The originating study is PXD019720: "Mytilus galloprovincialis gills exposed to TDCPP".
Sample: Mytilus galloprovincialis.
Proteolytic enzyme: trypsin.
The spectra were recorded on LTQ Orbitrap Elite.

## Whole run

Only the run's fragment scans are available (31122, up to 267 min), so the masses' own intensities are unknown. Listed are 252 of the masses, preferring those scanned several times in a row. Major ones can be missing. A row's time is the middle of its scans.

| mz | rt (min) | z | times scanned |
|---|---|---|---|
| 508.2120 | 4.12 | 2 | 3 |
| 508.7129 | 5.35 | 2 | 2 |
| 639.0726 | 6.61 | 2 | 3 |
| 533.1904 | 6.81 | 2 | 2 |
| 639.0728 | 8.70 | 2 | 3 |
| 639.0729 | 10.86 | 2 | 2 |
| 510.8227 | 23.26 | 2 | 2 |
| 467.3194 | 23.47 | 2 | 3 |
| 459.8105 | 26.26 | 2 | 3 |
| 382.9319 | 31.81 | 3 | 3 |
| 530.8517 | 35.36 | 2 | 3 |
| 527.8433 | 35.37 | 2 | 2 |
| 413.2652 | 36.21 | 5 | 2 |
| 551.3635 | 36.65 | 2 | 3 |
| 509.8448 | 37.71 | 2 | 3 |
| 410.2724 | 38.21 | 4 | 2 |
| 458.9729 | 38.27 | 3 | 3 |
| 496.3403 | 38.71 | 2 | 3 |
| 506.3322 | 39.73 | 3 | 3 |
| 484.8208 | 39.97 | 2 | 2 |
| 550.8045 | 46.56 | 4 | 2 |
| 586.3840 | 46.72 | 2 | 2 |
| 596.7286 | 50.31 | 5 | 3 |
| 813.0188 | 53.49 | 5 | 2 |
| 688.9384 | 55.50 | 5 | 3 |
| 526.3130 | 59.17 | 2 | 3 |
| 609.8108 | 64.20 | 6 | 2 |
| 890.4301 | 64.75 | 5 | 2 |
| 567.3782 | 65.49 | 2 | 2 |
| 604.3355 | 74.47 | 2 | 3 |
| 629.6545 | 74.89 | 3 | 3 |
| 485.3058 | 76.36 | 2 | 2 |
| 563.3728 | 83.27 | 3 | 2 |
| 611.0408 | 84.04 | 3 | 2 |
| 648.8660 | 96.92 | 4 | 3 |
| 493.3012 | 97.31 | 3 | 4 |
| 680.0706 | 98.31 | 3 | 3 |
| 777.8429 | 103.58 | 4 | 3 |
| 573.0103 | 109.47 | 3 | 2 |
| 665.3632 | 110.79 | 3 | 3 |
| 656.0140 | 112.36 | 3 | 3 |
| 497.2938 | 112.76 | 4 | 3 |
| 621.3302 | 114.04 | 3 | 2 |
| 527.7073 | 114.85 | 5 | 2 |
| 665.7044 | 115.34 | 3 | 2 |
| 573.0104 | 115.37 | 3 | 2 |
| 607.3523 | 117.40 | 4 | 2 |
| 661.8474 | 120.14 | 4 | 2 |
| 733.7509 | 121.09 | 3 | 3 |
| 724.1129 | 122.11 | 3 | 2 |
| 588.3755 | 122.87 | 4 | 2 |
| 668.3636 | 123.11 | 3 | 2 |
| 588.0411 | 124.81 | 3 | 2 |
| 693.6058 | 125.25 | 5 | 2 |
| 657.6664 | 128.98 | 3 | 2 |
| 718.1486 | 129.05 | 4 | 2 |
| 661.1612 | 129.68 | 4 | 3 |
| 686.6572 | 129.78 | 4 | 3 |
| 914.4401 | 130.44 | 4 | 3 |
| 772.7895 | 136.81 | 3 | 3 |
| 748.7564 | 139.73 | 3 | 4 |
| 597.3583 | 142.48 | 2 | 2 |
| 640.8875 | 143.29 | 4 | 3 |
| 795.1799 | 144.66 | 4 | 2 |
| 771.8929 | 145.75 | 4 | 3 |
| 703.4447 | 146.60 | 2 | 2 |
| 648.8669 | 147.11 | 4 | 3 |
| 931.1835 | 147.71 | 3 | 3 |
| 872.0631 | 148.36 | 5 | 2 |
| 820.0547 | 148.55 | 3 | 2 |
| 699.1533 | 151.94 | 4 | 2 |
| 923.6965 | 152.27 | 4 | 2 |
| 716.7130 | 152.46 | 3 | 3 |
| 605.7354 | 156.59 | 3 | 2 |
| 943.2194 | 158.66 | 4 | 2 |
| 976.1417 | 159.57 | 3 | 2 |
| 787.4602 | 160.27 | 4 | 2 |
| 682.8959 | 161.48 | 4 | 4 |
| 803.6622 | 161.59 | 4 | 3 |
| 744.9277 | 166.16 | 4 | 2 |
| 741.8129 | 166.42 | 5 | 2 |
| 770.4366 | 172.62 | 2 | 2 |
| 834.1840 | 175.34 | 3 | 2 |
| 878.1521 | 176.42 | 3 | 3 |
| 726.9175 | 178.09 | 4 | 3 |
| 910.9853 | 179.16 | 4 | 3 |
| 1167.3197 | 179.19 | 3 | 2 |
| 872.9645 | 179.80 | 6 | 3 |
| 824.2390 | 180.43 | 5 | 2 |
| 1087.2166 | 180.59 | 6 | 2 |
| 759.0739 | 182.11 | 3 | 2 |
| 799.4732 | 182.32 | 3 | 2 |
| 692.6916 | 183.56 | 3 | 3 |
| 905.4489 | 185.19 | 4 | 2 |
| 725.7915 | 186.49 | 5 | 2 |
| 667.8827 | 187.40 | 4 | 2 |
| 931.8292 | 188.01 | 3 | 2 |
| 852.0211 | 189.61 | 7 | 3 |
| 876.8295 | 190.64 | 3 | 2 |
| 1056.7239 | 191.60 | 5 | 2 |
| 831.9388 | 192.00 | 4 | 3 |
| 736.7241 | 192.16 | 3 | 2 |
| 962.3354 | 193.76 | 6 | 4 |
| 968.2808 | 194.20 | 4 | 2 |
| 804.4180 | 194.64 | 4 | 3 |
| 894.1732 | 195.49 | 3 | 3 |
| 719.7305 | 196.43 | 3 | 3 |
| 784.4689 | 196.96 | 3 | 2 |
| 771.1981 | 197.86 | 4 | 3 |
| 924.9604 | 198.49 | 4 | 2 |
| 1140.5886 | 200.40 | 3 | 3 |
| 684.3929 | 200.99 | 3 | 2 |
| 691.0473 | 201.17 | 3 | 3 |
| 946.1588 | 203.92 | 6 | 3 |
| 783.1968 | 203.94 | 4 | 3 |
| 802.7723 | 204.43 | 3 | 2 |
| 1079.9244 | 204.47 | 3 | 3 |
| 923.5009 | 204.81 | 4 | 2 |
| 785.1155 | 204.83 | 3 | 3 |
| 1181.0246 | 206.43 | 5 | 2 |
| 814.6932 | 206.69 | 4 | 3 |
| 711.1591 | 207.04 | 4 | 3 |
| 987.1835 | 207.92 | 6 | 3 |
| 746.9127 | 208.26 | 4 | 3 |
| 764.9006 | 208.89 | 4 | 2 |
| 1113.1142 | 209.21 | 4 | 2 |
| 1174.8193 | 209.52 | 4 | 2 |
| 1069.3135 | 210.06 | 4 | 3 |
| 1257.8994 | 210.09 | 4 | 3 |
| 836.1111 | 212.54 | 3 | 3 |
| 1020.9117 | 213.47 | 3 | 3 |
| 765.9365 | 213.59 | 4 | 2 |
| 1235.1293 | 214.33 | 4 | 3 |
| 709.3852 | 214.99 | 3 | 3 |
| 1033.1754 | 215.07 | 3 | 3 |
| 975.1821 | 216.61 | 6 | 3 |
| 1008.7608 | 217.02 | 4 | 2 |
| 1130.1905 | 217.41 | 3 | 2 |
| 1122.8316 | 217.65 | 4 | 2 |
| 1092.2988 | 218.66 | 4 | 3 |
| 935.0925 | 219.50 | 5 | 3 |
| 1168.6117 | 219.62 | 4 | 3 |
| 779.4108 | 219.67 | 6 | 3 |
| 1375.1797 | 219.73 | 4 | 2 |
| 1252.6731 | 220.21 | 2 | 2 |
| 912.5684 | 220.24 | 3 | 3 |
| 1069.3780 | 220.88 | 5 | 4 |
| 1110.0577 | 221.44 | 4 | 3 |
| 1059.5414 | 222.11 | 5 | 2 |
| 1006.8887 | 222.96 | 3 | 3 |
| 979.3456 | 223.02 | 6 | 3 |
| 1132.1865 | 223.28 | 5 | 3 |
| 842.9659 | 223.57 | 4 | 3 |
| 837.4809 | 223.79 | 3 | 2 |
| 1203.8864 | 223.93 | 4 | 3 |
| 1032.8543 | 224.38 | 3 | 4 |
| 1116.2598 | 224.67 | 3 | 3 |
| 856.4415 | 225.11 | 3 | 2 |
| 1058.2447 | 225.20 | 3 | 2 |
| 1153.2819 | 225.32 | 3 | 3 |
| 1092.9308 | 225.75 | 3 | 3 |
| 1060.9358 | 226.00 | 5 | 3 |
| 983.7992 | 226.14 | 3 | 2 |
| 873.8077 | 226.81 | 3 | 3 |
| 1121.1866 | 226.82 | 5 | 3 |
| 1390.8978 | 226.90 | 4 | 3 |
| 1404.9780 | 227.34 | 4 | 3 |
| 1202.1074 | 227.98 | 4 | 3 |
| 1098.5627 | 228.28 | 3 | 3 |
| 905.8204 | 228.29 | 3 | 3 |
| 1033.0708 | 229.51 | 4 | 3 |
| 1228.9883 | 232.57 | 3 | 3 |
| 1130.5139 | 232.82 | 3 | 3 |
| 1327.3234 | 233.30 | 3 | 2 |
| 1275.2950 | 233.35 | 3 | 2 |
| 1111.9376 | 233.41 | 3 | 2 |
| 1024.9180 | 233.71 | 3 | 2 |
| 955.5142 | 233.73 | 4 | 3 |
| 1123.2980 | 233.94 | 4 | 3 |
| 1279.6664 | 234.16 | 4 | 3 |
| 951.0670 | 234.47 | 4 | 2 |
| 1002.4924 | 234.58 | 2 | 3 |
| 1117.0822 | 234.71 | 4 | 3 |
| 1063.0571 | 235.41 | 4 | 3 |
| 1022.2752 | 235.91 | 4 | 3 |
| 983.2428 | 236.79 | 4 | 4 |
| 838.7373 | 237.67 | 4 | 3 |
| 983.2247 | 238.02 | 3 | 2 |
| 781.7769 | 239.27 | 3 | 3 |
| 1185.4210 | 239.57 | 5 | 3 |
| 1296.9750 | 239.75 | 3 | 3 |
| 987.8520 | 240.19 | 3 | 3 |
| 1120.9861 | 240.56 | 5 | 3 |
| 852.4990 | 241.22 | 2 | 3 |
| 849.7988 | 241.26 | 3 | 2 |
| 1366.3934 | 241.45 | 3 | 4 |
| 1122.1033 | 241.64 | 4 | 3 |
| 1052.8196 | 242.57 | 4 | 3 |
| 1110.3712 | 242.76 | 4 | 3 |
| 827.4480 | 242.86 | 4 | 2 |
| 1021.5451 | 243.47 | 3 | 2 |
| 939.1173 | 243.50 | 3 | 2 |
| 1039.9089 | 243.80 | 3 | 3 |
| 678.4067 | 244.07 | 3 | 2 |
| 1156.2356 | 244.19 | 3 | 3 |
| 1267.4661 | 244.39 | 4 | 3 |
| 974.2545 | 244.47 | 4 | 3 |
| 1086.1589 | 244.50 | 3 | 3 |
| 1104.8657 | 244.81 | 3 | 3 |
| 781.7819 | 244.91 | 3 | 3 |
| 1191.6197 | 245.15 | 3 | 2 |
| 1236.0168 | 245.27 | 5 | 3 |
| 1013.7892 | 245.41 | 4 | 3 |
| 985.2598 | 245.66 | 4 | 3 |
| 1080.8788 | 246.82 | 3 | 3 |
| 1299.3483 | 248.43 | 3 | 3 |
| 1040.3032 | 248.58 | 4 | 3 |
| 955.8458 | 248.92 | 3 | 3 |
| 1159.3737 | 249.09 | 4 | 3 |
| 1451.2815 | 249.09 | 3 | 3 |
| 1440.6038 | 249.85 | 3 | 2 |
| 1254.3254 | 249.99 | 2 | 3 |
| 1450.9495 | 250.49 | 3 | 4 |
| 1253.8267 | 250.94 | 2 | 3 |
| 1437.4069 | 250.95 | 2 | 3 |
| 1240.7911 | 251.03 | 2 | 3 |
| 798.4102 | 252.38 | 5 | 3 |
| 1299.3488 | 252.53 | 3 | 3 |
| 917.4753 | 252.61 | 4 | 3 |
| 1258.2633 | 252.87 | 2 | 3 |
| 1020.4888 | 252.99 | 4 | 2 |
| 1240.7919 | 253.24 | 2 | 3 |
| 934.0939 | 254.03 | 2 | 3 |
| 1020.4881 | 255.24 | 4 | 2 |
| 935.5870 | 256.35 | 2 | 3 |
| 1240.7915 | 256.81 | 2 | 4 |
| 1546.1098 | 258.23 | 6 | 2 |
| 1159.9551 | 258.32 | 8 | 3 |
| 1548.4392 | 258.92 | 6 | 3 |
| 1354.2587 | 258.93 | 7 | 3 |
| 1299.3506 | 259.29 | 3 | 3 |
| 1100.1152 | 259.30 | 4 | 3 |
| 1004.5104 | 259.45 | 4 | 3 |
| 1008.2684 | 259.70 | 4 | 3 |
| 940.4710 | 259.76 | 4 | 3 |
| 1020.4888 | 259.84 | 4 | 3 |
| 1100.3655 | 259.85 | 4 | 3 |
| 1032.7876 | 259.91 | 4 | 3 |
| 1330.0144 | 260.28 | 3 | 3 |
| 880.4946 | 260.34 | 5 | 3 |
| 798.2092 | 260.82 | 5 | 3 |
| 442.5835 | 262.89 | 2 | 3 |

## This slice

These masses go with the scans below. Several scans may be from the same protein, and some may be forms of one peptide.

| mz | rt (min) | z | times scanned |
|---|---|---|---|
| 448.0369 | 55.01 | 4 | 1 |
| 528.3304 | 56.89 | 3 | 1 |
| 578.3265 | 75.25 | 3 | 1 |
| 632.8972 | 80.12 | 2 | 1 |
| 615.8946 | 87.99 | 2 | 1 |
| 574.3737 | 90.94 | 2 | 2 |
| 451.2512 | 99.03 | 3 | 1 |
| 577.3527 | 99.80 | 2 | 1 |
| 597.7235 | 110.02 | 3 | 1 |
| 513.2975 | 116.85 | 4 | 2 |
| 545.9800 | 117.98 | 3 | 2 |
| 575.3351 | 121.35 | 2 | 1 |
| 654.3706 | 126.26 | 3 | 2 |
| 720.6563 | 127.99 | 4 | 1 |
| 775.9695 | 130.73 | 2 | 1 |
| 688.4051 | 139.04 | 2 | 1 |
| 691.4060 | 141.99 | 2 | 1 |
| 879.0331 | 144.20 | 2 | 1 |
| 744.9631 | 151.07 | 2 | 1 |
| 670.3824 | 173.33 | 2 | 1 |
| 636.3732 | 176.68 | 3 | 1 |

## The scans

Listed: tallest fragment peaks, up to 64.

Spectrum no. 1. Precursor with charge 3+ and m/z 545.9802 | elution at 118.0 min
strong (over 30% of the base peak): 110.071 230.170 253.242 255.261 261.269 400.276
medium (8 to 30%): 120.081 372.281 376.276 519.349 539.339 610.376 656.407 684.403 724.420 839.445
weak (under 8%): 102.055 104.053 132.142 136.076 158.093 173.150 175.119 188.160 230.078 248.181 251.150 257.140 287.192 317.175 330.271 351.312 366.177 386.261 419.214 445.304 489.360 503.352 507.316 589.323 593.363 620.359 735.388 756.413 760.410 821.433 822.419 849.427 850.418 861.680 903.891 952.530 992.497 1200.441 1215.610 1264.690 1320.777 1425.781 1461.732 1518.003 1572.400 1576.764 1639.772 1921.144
Proposed peptide: [+229.1629]-GLFHLDNAYK[+229.1629] - confident, 99%
Protein: Putative selenate reductase molybdopterin-binding subunit (MGAL_10B083158, A0A8B6D0K8)
Peak labels: y1 (376.28) | y2 (539.34) | y3 (610.38) | y4 (724.42) | y5 (839.45) | y6 (952.53) | b1 (287.19) | b2 (400.28) | b4 (684.40) | y5-H2O (821.43) | y5-NH3 (822.42) | a2 (372.28) | a3 (519.35) | a4 (656.41) | internal-DN (230.08) | internal-HL (251.15) | internal-HLD (366.18) | H immonium (110.07) | F immonium (120.08) | Y immonium (136.08) | cleaved tag (230.17)

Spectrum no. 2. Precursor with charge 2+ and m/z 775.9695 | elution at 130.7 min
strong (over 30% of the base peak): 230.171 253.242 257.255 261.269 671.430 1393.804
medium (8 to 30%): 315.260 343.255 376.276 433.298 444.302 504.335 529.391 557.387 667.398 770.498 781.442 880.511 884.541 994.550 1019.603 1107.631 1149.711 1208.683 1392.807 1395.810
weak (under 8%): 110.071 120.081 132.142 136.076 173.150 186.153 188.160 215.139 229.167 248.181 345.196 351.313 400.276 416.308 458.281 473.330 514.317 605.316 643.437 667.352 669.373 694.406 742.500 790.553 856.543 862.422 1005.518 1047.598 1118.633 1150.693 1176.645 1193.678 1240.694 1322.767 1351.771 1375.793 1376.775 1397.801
Proposed peptide: [+229.1629]-LTLNVNYAGK[+229.1629] - confident, 99%
Protein: KY-like immunoglobulin-like domain-containing protein (MGAL_10B048106, A0A8B6CNV4)
Peak labels: y1 (376.28) | y2 (433.30) | y3 (504.34) | y4 (667.40) | y5 (781.44) | y6 (880.51) | y7 (994.55) | y8 (1107.63) | y9 (1208.68) | b1 (343.26) | b2 (444.30) | b3 (557.39) | b4 (671.43) | b5 (770.50) | b6 (884.54) | b7 (1047.60) | b8 (1118.63) | a1 (315.26) | a2 (416.31) | a3 (529.39) | a4 (643.44) | a5 (742.50) | a6 (856.54) | a7 (1019.60) | Y immonium (136.08) | cleaved tag (230.17)

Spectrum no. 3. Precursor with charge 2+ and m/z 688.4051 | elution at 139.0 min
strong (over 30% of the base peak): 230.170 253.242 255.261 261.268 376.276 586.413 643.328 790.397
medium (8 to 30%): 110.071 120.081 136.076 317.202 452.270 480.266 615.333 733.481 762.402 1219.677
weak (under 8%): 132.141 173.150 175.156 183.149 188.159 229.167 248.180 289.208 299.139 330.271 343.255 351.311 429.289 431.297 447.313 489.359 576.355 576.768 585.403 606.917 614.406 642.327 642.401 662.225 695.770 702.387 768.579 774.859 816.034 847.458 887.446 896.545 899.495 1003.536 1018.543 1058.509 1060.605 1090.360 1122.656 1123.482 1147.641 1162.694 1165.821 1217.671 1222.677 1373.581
Proposed peptide: [+229.1629]-SYYFPIK[+229.1629] - probable, 85% / [+229.1629]-SYYFPLK[+229.1629] - unlikely, 15%
I/L variants: identical fragment masses.
Protein: Splicing factor 3B subunit 3 (MGAL_10B030098, A0A8B6HHU2)
Peak labels for the first candidate: y1 (376.28) | y2 (489.36) | y3 (586.41) | y4 (733.48) | y5 (896.55) | b1 (317.20) | b2 (480.27) | b3 (643.33) | b4 (790.40) | b5 (887.45) | a1 (289.21) | a2 (452.27) | a3 (615.33) | a4 (762.40) | F immonium (120.08) | Y immonium (136.08) | cleaved tag (230.17)

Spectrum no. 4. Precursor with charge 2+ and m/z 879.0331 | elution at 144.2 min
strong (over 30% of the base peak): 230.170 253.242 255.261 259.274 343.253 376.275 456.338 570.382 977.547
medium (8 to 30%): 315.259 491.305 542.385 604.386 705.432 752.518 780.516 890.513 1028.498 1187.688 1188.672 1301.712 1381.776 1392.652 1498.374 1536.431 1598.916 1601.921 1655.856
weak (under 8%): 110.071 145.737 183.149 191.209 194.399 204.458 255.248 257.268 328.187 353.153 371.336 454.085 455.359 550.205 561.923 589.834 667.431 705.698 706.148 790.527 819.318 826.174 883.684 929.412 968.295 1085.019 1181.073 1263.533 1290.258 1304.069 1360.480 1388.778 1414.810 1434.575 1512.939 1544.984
Proposed peptide: [+229.1629]-IINPISGQTLDK[+229.1629] - confident, 99%
Protein: Splicing factor 3B subunit 3 (MGAL_10B030098, A0A8B6HHU2)
Peak labels: y1 (376.28) | y2 (491.31) | y3 (604.39) | y4 (705.43) | y6 (890.51) | y7 (977.55) | y9 (1187.69) | y10 (1301.71) | y11 (1414.81) | b1 (343.25) | b2 (456.34) | b3 (570.38) | b4 (667.43) | b5 (780.52) | b11 (1381.78) | a1 (315.26) | a3 (542.39) | a5 (752.52) | cleaved tag (230.17)

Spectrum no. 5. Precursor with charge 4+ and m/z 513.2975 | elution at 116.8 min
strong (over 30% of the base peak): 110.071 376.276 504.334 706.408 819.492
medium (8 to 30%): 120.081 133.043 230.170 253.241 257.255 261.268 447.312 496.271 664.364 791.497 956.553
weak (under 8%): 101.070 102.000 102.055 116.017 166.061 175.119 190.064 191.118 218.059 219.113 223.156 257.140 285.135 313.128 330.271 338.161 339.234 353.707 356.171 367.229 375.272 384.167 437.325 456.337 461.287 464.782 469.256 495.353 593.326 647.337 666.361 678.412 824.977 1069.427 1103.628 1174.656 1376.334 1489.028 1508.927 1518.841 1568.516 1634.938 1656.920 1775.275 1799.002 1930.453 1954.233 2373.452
Proposed peptide: [+229.1629]-HEPLIHFALVC[+57.0215]GAK[+229.1629] - confident, 99%
Protein: DEP domain-containing protein (MGAL_10B033962, A0A8B6E0F9)
Peak labels: y1 (376.28) | y2 (447.31) | y3 (504.33) | y4 (664.36) | b1 (367.23) | b2 (496.27) | b3 (593.33) | b4 (706.41) | b4²⁺ (353.71) | b5 (819.49) | b6 (956.55) | b7 (1103.63) | b8 (1174.66) | y4-NH3 (647.34) | a1 (339.23) | a4 (678.41) | a5 (791.50) | internal-C[+57.0215]G-CO (190.06) | internal-FA-CO (191.12) | internal-C[+57.0215]G (218.06) | internal-FA (219.11) | internal-HF-CO (257.14) | internal-HF (285.14) | internal-HFA (356.17) | internal-PLIH (461.29) | internal-IHFA (469.26) | E immonium (102.06) | H immonium (110.07) | F immonium (120.08) | C(cam) immonium (133.04) | cleaved tag (230.17)

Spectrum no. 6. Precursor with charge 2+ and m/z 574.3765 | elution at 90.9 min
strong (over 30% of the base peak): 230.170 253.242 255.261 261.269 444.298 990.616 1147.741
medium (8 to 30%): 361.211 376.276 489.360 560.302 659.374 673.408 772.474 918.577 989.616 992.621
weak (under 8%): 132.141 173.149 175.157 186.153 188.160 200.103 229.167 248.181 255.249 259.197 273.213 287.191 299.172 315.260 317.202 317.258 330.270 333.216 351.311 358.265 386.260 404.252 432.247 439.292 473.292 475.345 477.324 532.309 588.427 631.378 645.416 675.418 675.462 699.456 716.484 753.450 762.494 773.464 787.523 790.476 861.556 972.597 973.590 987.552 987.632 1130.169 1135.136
Proposed peptide: [+229.1629]-GVSSLVK[+229.1629] - probable, 90%
Protein: Renalase (MGAL_10B077864, A0A8B6GXF7)
Peak labels: y1 (376.28) | y2 (475.35) | y3 (588.43) | y4 (675.46) | y5 (762.49) | y6 (861.56) | b1 (287.19) | b2 (386.26) | b3 (473.29) | b5 (673.41) | b6 (772.47) | a1 (259.20) | a2 (358.27) | a5 (645.42) | parent (1147.74) | cleaved tag (230.17)

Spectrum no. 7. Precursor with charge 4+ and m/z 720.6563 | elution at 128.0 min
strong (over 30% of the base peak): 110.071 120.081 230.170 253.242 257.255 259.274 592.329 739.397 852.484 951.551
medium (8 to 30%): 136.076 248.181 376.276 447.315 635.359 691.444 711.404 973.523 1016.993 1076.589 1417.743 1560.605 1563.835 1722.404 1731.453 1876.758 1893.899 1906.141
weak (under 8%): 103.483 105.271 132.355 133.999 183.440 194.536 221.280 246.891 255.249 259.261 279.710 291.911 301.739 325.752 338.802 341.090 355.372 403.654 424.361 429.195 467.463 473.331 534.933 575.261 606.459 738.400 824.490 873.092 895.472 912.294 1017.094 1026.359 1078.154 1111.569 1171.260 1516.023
Proposed peptide: [+229.1629]-SQFFIVHAGTEK[+229.1629]EQQMIAK[+229.1629] - probable, 90%
Protein: Vitellogenin domain-containing protein (MGAL_10B068583, A0A8B6DJL7)
Peak labels: y1 (376.28) | y2 (447.32) | y4 (691.44) | y7 (1076.59) | b3 (592.33) | b4 (739.40) | b5 (852.48) | b6 (951.55) | a4 (711.40) | a5 (824.49) | H immonium (110.07) | F immonium (120.08) | cleaved tag (230.17)

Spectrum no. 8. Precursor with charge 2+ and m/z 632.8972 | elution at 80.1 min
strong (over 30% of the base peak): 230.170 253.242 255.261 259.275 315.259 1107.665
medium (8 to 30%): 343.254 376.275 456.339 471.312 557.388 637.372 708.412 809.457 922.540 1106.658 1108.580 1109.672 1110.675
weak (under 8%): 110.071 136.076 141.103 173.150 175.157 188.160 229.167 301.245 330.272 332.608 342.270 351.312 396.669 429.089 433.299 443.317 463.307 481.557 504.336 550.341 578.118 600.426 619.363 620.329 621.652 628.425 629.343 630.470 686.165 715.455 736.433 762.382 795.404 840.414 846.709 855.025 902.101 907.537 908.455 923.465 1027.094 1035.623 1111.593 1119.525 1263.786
Proposed peptide: [+229.1629]-IITASSSK[+229.1629] - confident, 99%
Protein: KN motif and ankyrin repeat domain-containing protein 1 (MGAL_10B043604, A0A8B6BFG0)
Peak labels: y1 (376.28) | y2 (463.31) | y3 (550.34) | y4 (637.37) | y5 (708.41) | y6 (809.46) | y7 (922.54) | b1 (343.25) | b2 (456.34) | b3 (557.39) | b4 (628.43) | b5 (715.46) | y4-H2O (619.36) | a1 (315.26) | a4 (600.43) | cleaved tag (230.17)

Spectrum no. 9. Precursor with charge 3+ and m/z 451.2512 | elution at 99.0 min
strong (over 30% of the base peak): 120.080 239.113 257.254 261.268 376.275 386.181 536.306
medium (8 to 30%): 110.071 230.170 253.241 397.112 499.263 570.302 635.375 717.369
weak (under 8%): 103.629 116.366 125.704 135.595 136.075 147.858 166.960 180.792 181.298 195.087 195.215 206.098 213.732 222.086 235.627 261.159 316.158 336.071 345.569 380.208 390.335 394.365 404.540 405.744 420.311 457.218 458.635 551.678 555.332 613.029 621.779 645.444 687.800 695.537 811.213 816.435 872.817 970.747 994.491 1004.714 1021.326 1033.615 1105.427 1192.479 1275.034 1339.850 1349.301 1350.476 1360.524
Proposed peptide: THFIAFVC[+57.0215]K[+229.1629] - confident, 99%
Protein: ubiquitinyl hydrolase 1 (MGAL_10B076172, A0A8B6BPP0)
Peak labels: y1 (376.28) | y2 (536.31) | y3 (635.38) | b2 (239.11) | b3 (386.18) | b4 (499.26) | b5 (570.30) | b6 (717.37) | b7 (816.44) | internal-FI (261.16) | H immonium (110.07) | F immonium (120.08) | cleaved tag (230.17)

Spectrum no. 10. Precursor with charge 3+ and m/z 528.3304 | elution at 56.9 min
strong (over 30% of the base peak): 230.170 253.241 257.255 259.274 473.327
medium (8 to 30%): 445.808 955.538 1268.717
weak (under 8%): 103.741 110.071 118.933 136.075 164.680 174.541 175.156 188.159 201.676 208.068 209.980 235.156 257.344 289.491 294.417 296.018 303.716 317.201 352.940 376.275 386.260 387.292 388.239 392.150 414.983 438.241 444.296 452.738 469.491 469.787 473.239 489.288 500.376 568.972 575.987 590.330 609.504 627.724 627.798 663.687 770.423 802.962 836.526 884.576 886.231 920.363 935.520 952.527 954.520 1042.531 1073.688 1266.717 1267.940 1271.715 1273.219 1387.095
Proposed peptide: [+229.1629]-SATTYK[+229.1629]PK[+229.1629] - probable, 90%
Protein: Vitellogenin domain-containing protein (MGAL_10B068583, A0A8B6DJL7)
Peak labels: y1 (376.28) | y2 (473.33) | b1 (317.20) | b2 (388.24) | b3 (489.29) | b4 (590.33) | Y immonium (136.08) | cleaved tag (230.17)

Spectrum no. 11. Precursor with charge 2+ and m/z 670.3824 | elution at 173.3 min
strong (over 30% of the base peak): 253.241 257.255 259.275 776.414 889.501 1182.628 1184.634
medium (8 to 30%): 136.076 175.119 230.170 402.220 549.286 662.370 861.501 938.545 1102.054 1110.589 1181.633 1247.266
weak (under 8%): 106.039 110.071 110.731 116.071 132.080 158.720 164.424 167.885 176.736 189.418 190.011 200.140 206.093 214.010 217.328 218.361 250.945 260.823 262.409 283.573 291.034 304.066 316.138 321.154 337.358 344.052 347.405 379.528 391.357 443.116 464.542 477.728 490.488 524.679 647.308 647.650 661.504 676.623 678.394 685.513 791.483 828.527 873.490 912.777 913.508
Proposed peptide: [+229.1629]-GDFLNLIYR - confident, 99%
Protein: Peptidase M28 domain-containing protein (MGAL_10B066690, A0A8B6DKE7)
Peak labels: y1 (175.12) | y5 (678.39) | y6 (791.48) | y7 (938.55) | b2 (402.22) | b3 (549.29) | b4 (662.37) | b5 (776.41) | b6 (889.50) | y2-NH3 (321.15) | a6 (861.50) | Y immonium (136.08) | cleaved tag (230.17)

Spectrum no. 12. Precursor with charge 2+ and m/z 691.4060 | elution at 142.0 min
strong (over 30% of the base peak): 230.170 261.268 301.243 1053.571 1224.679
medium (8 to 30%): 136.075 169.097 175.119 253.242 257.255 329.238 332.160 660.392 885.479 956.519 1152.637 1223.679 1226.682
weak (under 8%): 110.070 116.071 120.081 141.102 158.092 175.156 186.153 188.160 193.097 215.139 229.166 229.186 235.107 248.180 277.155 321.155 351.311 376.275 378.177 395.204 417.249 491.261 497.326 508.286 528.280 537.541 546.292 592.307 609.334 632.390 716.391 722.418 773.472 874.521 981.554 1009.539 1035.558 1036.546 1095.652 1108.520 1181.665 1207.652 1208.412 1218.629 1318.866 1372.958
Proposed peptide: [+229.1629]-VPAYITLGYR - confident, 99%
Protein: BTB domain-containing protein (MGAL_10B046751, A0A8B6D188)
Peak labels: y1 (175.12) | y3 (395.20) | y4 (508.29) | y5 (609.33) | y6 (722.42) | y7 (885.48) | y8 (956.52) | y9 (1053.57) | b1 (329.24) | b3 (497.33) | b4 (660.39) | b5 (773.47) | b6 (874.52) | y1-NH3 (158.09) | y2-NH3 (321.16) | y3-NH3 (378.18) | y4-NH3 (491.26) | y5-NH3 (592.31) | y9-H2O (1035.56) | y9-NH3 (1036.55) | a1 (301.24) | internal-PA-CO (141.10) | internal-PA (169.10) | internal-IT (215.14) | internal-AY (235.11) | internal-YI (277.16) | internal-PAY (332.16) | internal-PAYIT (546.29) | Y immonium (136.08) | cleaved tag (230.17)

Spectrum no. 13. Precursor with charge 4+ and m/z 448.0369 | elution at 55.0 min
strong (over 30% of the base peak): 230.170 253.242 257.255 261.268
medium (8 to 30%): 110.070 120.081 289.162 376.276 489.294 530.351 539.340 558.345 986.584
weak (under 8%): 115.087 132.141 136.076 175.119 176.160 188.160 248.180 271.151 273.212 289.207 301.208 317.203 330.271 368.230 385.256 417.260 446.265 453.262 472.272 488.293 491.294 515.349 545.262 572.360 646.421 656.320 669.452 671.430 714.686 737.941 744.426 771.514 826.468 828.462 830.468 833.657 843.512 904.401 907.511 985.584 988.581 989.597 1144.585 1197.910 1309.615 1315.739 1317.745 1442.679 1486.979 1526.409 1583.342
Proposed peptide: [+229.1629]-ASGIIK[+229.1629]DNRK[+229.1629] - probable, 90%
Protein: DEP domain-containing protein (MGAL_10B033962, A0A8B6E0F9)
Peak labels: y1 (376.28) | y3 (646.42) | b1 (301.21) | b4 (558.35) | b5 (671.43) | b7²⁺ (572.36) | y2-NH3 (515.35) | y4-NH3 (744.43) | a1 (273.21) | a4 (530.35) | cleaved tag (230.17)

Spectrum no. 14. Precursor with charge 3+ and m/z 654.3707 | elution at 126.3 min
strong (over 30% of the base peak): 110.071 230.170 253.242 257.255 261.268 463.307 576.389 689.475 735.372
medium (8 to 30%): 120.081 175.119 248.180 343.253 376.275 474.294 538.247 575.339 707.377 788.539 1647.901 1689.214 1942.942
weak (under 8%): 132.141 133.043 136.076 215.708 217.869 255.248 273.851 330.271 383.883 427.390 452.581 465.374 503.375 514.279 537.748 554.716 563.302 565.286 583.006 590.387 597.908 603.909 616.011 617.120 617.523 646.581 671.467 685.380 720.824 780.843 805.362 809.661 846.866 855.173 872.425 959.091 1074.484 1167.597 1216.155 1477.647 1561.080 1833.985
Proposed peptide: [+229.1629]-LMTC[+57.0215]HSDVVLLSK[+229.1629] - confident, 99%
Protein: Gasdermin pore forming domain-containing protein (MGAL_10B018591, A0A8B6CLD1)
Peak labels: y1 (376.28) | y2 (463.31) | y3 (576.39) | y4 (689.48) | y5 (788.54) | b1 (343.25) | b2 (474.29) | b3 (575.34) | b4 (735.37) | b5 (872.43) | b7 (1074.48) | b7²⁺ (537.75) | y4-H2O (671.47) | a4 (707.38) | H immonium (110.07) | C(cam) immonium (133.04) | cleaved tag (230.17)

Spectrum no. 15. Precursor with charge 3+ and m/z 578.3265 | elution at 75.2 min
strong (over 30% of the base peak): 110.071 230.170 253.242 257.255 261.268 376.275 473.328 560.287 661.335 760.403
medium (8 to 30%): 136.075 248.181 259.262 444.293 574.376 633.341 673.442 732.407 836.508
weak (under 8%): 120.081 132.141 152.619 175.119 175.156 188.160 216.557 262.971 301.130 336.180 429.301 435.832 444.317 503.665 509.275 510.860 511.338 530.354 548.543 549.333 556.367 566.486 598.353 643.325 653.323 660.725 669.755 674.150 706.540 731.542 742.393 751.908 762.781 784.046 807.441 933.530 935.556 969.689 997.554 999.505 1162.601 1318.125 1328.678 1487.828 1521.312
Proposed peptide: [+229.1629]-SAGDTVHYVTPK[+229.1629] - confident, 99%
Protein: Renalase (MGAL_10B077864, A0A8B6GXF7)
Peak labels: y1 (376.28) | y2 (473.33) | y3 (574.38) | y4 (673.44) | y5 (836.51) | b4 (560.29) | b5 (661.34) | b6 (760.40) | y3-H2O (556.37) | b5-H2O (643.33) | b6-H2O (742.39) | a5 (633.34) | a6 (732.41) | internal-HY (301.13) | H immonium (110.07) | Y immonium (136.08) | cleaved tag (230.17)

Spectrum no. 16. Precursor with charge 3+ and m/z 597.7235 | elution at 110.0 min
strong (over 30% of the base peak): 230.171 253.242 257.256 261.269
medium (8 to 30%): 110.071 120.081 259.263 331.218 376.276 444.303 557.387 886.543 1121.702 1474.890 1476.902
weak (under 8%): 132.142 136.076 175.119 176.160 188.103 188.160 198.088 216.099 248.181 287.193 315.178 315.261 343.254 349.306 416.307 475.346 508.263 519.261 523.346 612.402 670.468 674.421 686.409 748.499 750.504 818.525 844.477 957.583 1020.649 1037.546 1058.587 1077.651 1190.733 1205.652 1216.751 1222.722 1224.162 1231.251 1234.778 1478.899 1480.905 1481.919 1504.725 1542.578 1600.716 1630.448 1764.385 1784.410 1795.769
Proposed peptide: [+229.1629]-TILLTDATK[+229.1629]K[+229.1629] - confident, 99%
Protein: Caspase family p20 domain-containing protein (MGAL_10B021956, A0A8B6H770)
Peak labels: y1 (376.28) | y5 (1020.65) | y6 (1121.70) | y7 (1234.78) | b1 (331.22) | b2 (444.30) | b3 (557.39) | b4 (670.47) | b6 (886.54) | b7 (957.58) | a2 (416.31) | cleaved tag (230.17)

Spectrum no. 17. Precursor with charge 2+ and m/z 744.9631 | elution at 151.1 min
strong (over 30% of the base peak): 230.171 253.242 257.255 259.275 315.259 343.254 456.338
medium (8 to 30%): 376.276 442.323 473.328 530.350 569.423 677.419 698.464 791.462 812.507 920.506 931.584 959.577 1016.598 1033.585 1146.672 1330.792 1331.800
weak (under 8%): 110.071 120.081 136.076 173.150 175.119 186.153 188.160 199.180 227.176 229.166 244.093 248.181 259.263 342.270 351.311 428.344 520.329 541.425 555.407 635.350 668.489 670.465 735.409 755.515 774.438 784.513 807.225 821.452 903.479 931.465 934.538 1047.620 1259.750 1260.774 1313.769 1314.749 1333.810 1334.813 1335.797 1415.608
Proposed peptide: [+229.1629]-ILIENFGPK[+229.1629] - confident, 99%
Protein: Vitellogenin domain-containing protein (MGAL_10B068583, A0A8B6DJL7)
Peak labels: y1 (376.28) | y2 (473.33) | y3 (530.35) | y4 (677.42) | y5 (791.46) | y6 (920.51) | y7 (1033.59) | y8 (1146.67) | b1 (343.25) | b2 (456.34) | b3 (569.42) | b4 (698.46) | b5 (812.51) | b6 (959.58) | b7 (1016.60) | y5-NH3 (774.44) | y6-NH3 (903.48) | a1 (315.26) | a2 (428.34) | a3 (541.43) | a5 (784.51) | a6 (931.58) | internal-LI-CO (199.18) | internal-LI (227.18) | internal-EN (244.09) | F immonium (120.08) | cleaved tag (230.17)
Probable co-eluting peptide: [+229.1629]-LVLISVDGSK[+229.1629] (2+, m/z 744.97): b2 (442.32) | y3 (520.33) | b3 (555.41) | b4 (668.49) | y6 (821.45) | y7 (934.54) | y8 (1047.62)

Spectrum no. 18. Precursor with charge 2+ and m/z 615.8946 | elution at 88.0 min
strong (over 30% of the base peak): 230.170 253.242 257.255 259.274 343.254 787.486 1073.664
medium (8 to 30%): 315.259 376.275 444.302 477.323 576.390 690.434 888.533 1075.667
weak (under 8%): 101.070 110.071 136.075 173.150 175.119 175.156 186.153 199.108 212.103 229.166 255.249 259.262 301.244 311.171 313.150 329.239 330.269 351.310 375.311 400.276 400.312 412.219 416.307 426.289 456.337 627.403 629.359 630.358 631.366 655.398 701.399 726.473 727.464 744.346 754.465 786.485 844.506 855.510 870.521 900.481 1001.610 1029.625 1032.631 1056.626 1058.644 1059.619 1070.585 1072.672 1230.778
Proposed peptide: [+229.1629]-LTPNVTK[+229.1629] - possible, 50% / [+229.1629]-ITPNVTK[+229.1629] - possible, 50%
I/L variants: identical fragment masses.
Protein: dihydropyrimidine dehydrogenase (NADP(+)) (MGAL_10B048446, A0A8B6DAU8)
Peak labels for the first candidate: y1 (376.28) | y2 (477.32) | y3 (576.39) | y4 (690.43) | y5 (787.49) | y6 (888.53) | b1 (343.25) | b2 (444.30) | b4 (655.40) | b5 (754.47) | b6 (855.51) | y6-H2O (870.52) | b2-H2O (426.29) | a1 (315.26) | a2 (416.31) | a4 (627.40) | a5 (726.47) | parent (1230.78) | internal-PNV (311.17) | internal-TPN (313.15) | internal-TPNV (412.22) | cleaved tag (230.17)

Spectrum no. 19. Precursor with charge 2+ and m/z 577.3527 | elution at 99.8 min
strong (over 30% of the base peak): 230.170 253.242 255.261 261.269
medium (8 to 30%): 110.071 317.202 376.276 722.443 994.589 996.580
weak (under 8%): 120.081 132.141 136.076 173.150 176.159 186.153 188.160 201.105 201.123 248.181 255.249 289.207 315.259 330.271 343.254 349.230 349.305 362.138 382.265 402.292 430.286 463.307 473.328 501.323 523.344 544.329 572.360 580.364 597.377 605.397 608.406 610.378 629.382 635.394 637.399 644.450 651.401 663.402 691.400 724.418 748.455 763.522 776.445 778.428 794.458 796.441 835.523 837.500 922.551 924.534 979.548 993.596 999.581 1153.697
Proposed peptide: no peptide assigned
Part of the spectrum fits: [+229.1629]-SIAAGFK[+229.1629] (2+, m/z 576.36): y1 (376.28) | b2 (430.29) | b3 (501.32) | y2 (523.34) | b4 (572.36) | y3 (580.36) | b5 (629.38) | y4 (651.40) | y5 (722.44) | b6 (776.45) | y6 (835.52)

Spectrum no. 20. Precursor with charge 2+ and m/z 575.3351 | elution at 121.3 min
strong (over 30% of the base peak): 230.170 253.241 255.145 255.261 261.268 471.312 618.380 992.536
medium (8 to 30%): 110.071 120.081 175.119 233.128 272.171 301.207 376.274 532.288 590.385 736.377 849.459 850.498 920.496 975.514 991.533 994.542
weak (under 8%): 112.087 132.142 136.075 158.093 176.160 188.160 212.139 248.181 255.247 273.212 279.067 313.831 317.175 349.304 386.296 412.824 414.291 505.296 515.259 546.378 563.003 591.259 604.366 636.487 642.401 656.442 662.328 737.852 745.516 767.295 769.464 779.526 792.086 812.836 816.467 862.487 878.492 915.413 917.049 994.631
Proposed peptide: [+229.1629]-AIGFPYPR - confident, 99%
Protein: Mucosa-associated lymphoid tissue lymphoma translocation protein 1 (MGAL_10B092180A, A0A8B6GL08)
Peak labels: y1 (175.12) | y2 (272.17) | y4 (532.29) | y6 (736.38) | y7 (849.46) | b1 (301.21) | b2 (414.29) | b3 (471.31) | b4 (618.38) | b6 (878.49) | y1-NH3 (158.09) | y2-NH3 (255.15) | y4-NH3 (515.26) | y5-NH3 (662.33) | a1 (273.21) | a2 (386.30) | a4 (590.39) | a6 (850.50) | R-NH3 immonium (112.09) | F immonium (120.08) | Y immonium (136.08) | cleaved tag (230.17)

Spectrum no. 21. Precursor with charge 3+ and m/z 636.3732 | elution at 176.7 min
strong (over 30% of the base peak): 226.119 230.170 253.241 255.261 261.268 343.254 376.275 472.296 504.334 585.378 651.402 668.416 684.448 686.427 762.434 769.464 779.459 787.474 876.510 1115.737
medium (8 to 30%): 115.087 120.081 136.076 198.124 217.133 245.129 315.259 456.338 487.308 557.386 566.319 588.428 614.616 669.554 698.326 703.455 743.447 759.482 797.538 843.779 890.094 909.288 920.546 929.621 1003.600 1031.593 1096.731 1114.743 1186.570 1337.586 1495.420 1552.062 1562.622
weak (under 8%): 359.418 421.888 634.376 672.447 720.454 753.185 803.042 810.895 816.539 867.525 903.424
Proposed peptide: [+229.1629]-LEITTPFPQFQK[+229.1629] - confident, 99%
Protein: Vitellogenin domain-containing protein (MGAL_10B068583, A0A8B6DJL7)
Peak labels: y1 (376.28) | y2 (504.33) | y3 (651.40) | y4 (779.46) | y5 (876.51) | b1 (343.25) | b2 (472.30) | b3 (585.38) | b4 (686.43) | b5 (787.47) | b7 (1031.59) | y2-NH3 (487.31) | y3-NH3 (634.38) | y4-NH3 (762.43) | b4-H2O (668.42) | b5-H2O (769.46) | a1 (315.26) | a3 (557.39) | a5 (759.48) | a7 (1003.60) | internal-PQ-CO (198.12) | internal-PF-CO (217.13) | internal-PQ (226.12) | internal-PF (245.13) | F immonium (120.08) | cleaved tag (230.17)

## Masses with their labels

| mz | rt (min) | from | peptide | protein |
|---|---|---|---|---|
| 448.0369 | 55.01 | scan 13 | [+229.1629]-ASGIIK[+229.1629]DNRK[+229.1629] | DEP domain-containing protein (A0A8B6E0F9) |
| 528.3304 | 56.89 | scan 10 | [+229.1629]-SATTYK[+229.1629]PK[+229.1629] | Vitellogenin domain-containing protein (A0A8B6DJL7) |
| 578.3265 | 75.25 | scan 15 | [+229.1629]-SAGDTVHYVTPK[+229.1629] | Renalase (A0A8B6GXF7) |
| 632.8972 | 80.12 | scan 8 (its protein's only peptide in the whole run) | [+229.1629]-IITASSSK[+229.1629] | KN motif and ankyrin repeat domain-containing protein 1 (A0A8B6BFG0) (rests on one peptide) |
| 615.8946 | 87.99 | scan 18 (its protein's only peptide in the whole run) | [+229.1629]-LTPNVTK[+229.1629] (I or L uncertain) | dihydropyrimidine dehydrogenase (NADP(+)) (A0A8B6DAU8) (rests on one peptide) |
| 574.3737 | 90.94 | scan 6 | [+229.1629]-GVSSLVK[+229.1629] | Renalase (A0A8B6GXF7) |
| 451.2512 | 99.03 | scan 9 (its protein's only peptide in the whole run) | THFIAFVC[+57.0215]K[+229.1629] | ubiquitinyl hydrolase 1 (A0A8B6BPP0) (rests on one peptide) |
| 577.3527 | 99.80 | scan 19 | unknown | - |
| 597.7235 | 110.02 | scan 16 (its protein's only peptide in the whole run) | [+229.1629]-TILLTDATK[+229.1629]K[+229.1629] | Caspase family p20 domain-containing protein (A0A8B6H770) (rests on one peptide) |
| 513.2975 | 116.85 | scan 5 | [+229.1629]-HEPLIHFALVC[+57.0215]GAK[+229.1629] | DEP domain-containing protein (A0A8B6E0F9) |
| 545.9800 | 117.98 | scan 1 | [+229.1629]-GLFHLDNAYK[+229.1629] | Putative selenate reductase molybdopterin-binding subunit (A0A8B6D0K8) |
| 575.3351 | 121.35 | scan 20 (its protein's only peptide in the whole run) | [+229.1629]-AIGFPYPR | Mucosa-associated lymphoid tissue lymphoma translocation protein 1 (A0A8B6GL08) (rests on one peptide) |
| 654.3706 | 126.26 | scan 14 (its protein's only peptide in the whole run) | [+229.1629]-LMTC[+57.0215]HSDVVLLSK[+229.1629] | Gasdermin pore forming domain-containing protein (A0A8B6CLD1) (rests on one peptide) |
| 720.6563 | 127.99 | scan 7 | [+229.1629]-SQFFIVHAGTEK[+229.1629]EQQMIAK[+229.1629] | Vitellogenin domain-containing protein (A0A8B6DJL7) |
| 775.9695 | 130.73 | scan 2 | [+229.1629]-LTLNVNYAGK[+229.1629] | KY-like immunoglobulin-like domain-containing protein (A0A8B6CNV4) |
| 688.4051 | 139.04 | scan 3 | [+229.1629]-SYYFPIK[+229.1629] | Splicing factor 3B subunit 3 (A0A8B6HHU2) |
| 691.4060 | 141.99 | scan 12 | [+229.1629]-VPAYITLGYR | BTB domain-containing protein (A0A8B6D188) |
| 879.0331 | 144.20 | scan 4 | [+229.1629]-IINPISGQTLDK[+229.1629] | Splicing factor 3B subunit 3 (A0A8B6HHU2) |
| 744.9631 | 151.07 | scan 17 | [+229.1629]-ILIENFGPK[+229.1629] | Vitellogenin domain-containing protein (A0A8B6DJL7) |
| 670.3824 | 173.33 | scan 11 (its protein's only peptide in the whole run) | [+229.1629]-GDFLNLIYR | Peptidase M28 domain-containing protein (A0A8B6DKE7) (rests on one peptide) |
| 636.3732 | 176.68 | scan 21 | [+229.1629]-LEITTPFPQFQK[+229.1629] | Vitellogenin domain-containing protein (A0A8B6DJL7) |

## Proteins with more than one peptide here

- Scans 3 and 4: 2 peptides of Splicing factor 3B subunit 3 (MGAL_10B030098, A0A8B6HHU2). These scans cover residues 735-746 and 1032-1038 of its 1070 residues.
- Scans 5 and 13: 2 peptides of DEP domain-containing protein (MGAL_10B033962, A0A8B6E0F9). These scans cover residues 175-184 and 409-422 of its 521 residues.
- Scans 6 and 15: 2 peptides of Renalase (MGAL_10B077864, A0A8B6GXF7). These scans cover residues 102-120 of its 349 residues.
- Scans 7, 10, 17 and 21: 4 peptides of Vitellogenin domain-containing protein (MGAL_10B068583, A0A8B6DJL7). These scans cover residues 564-572, 777-795, 949-956 and 1921-1932 of its 2009 residues.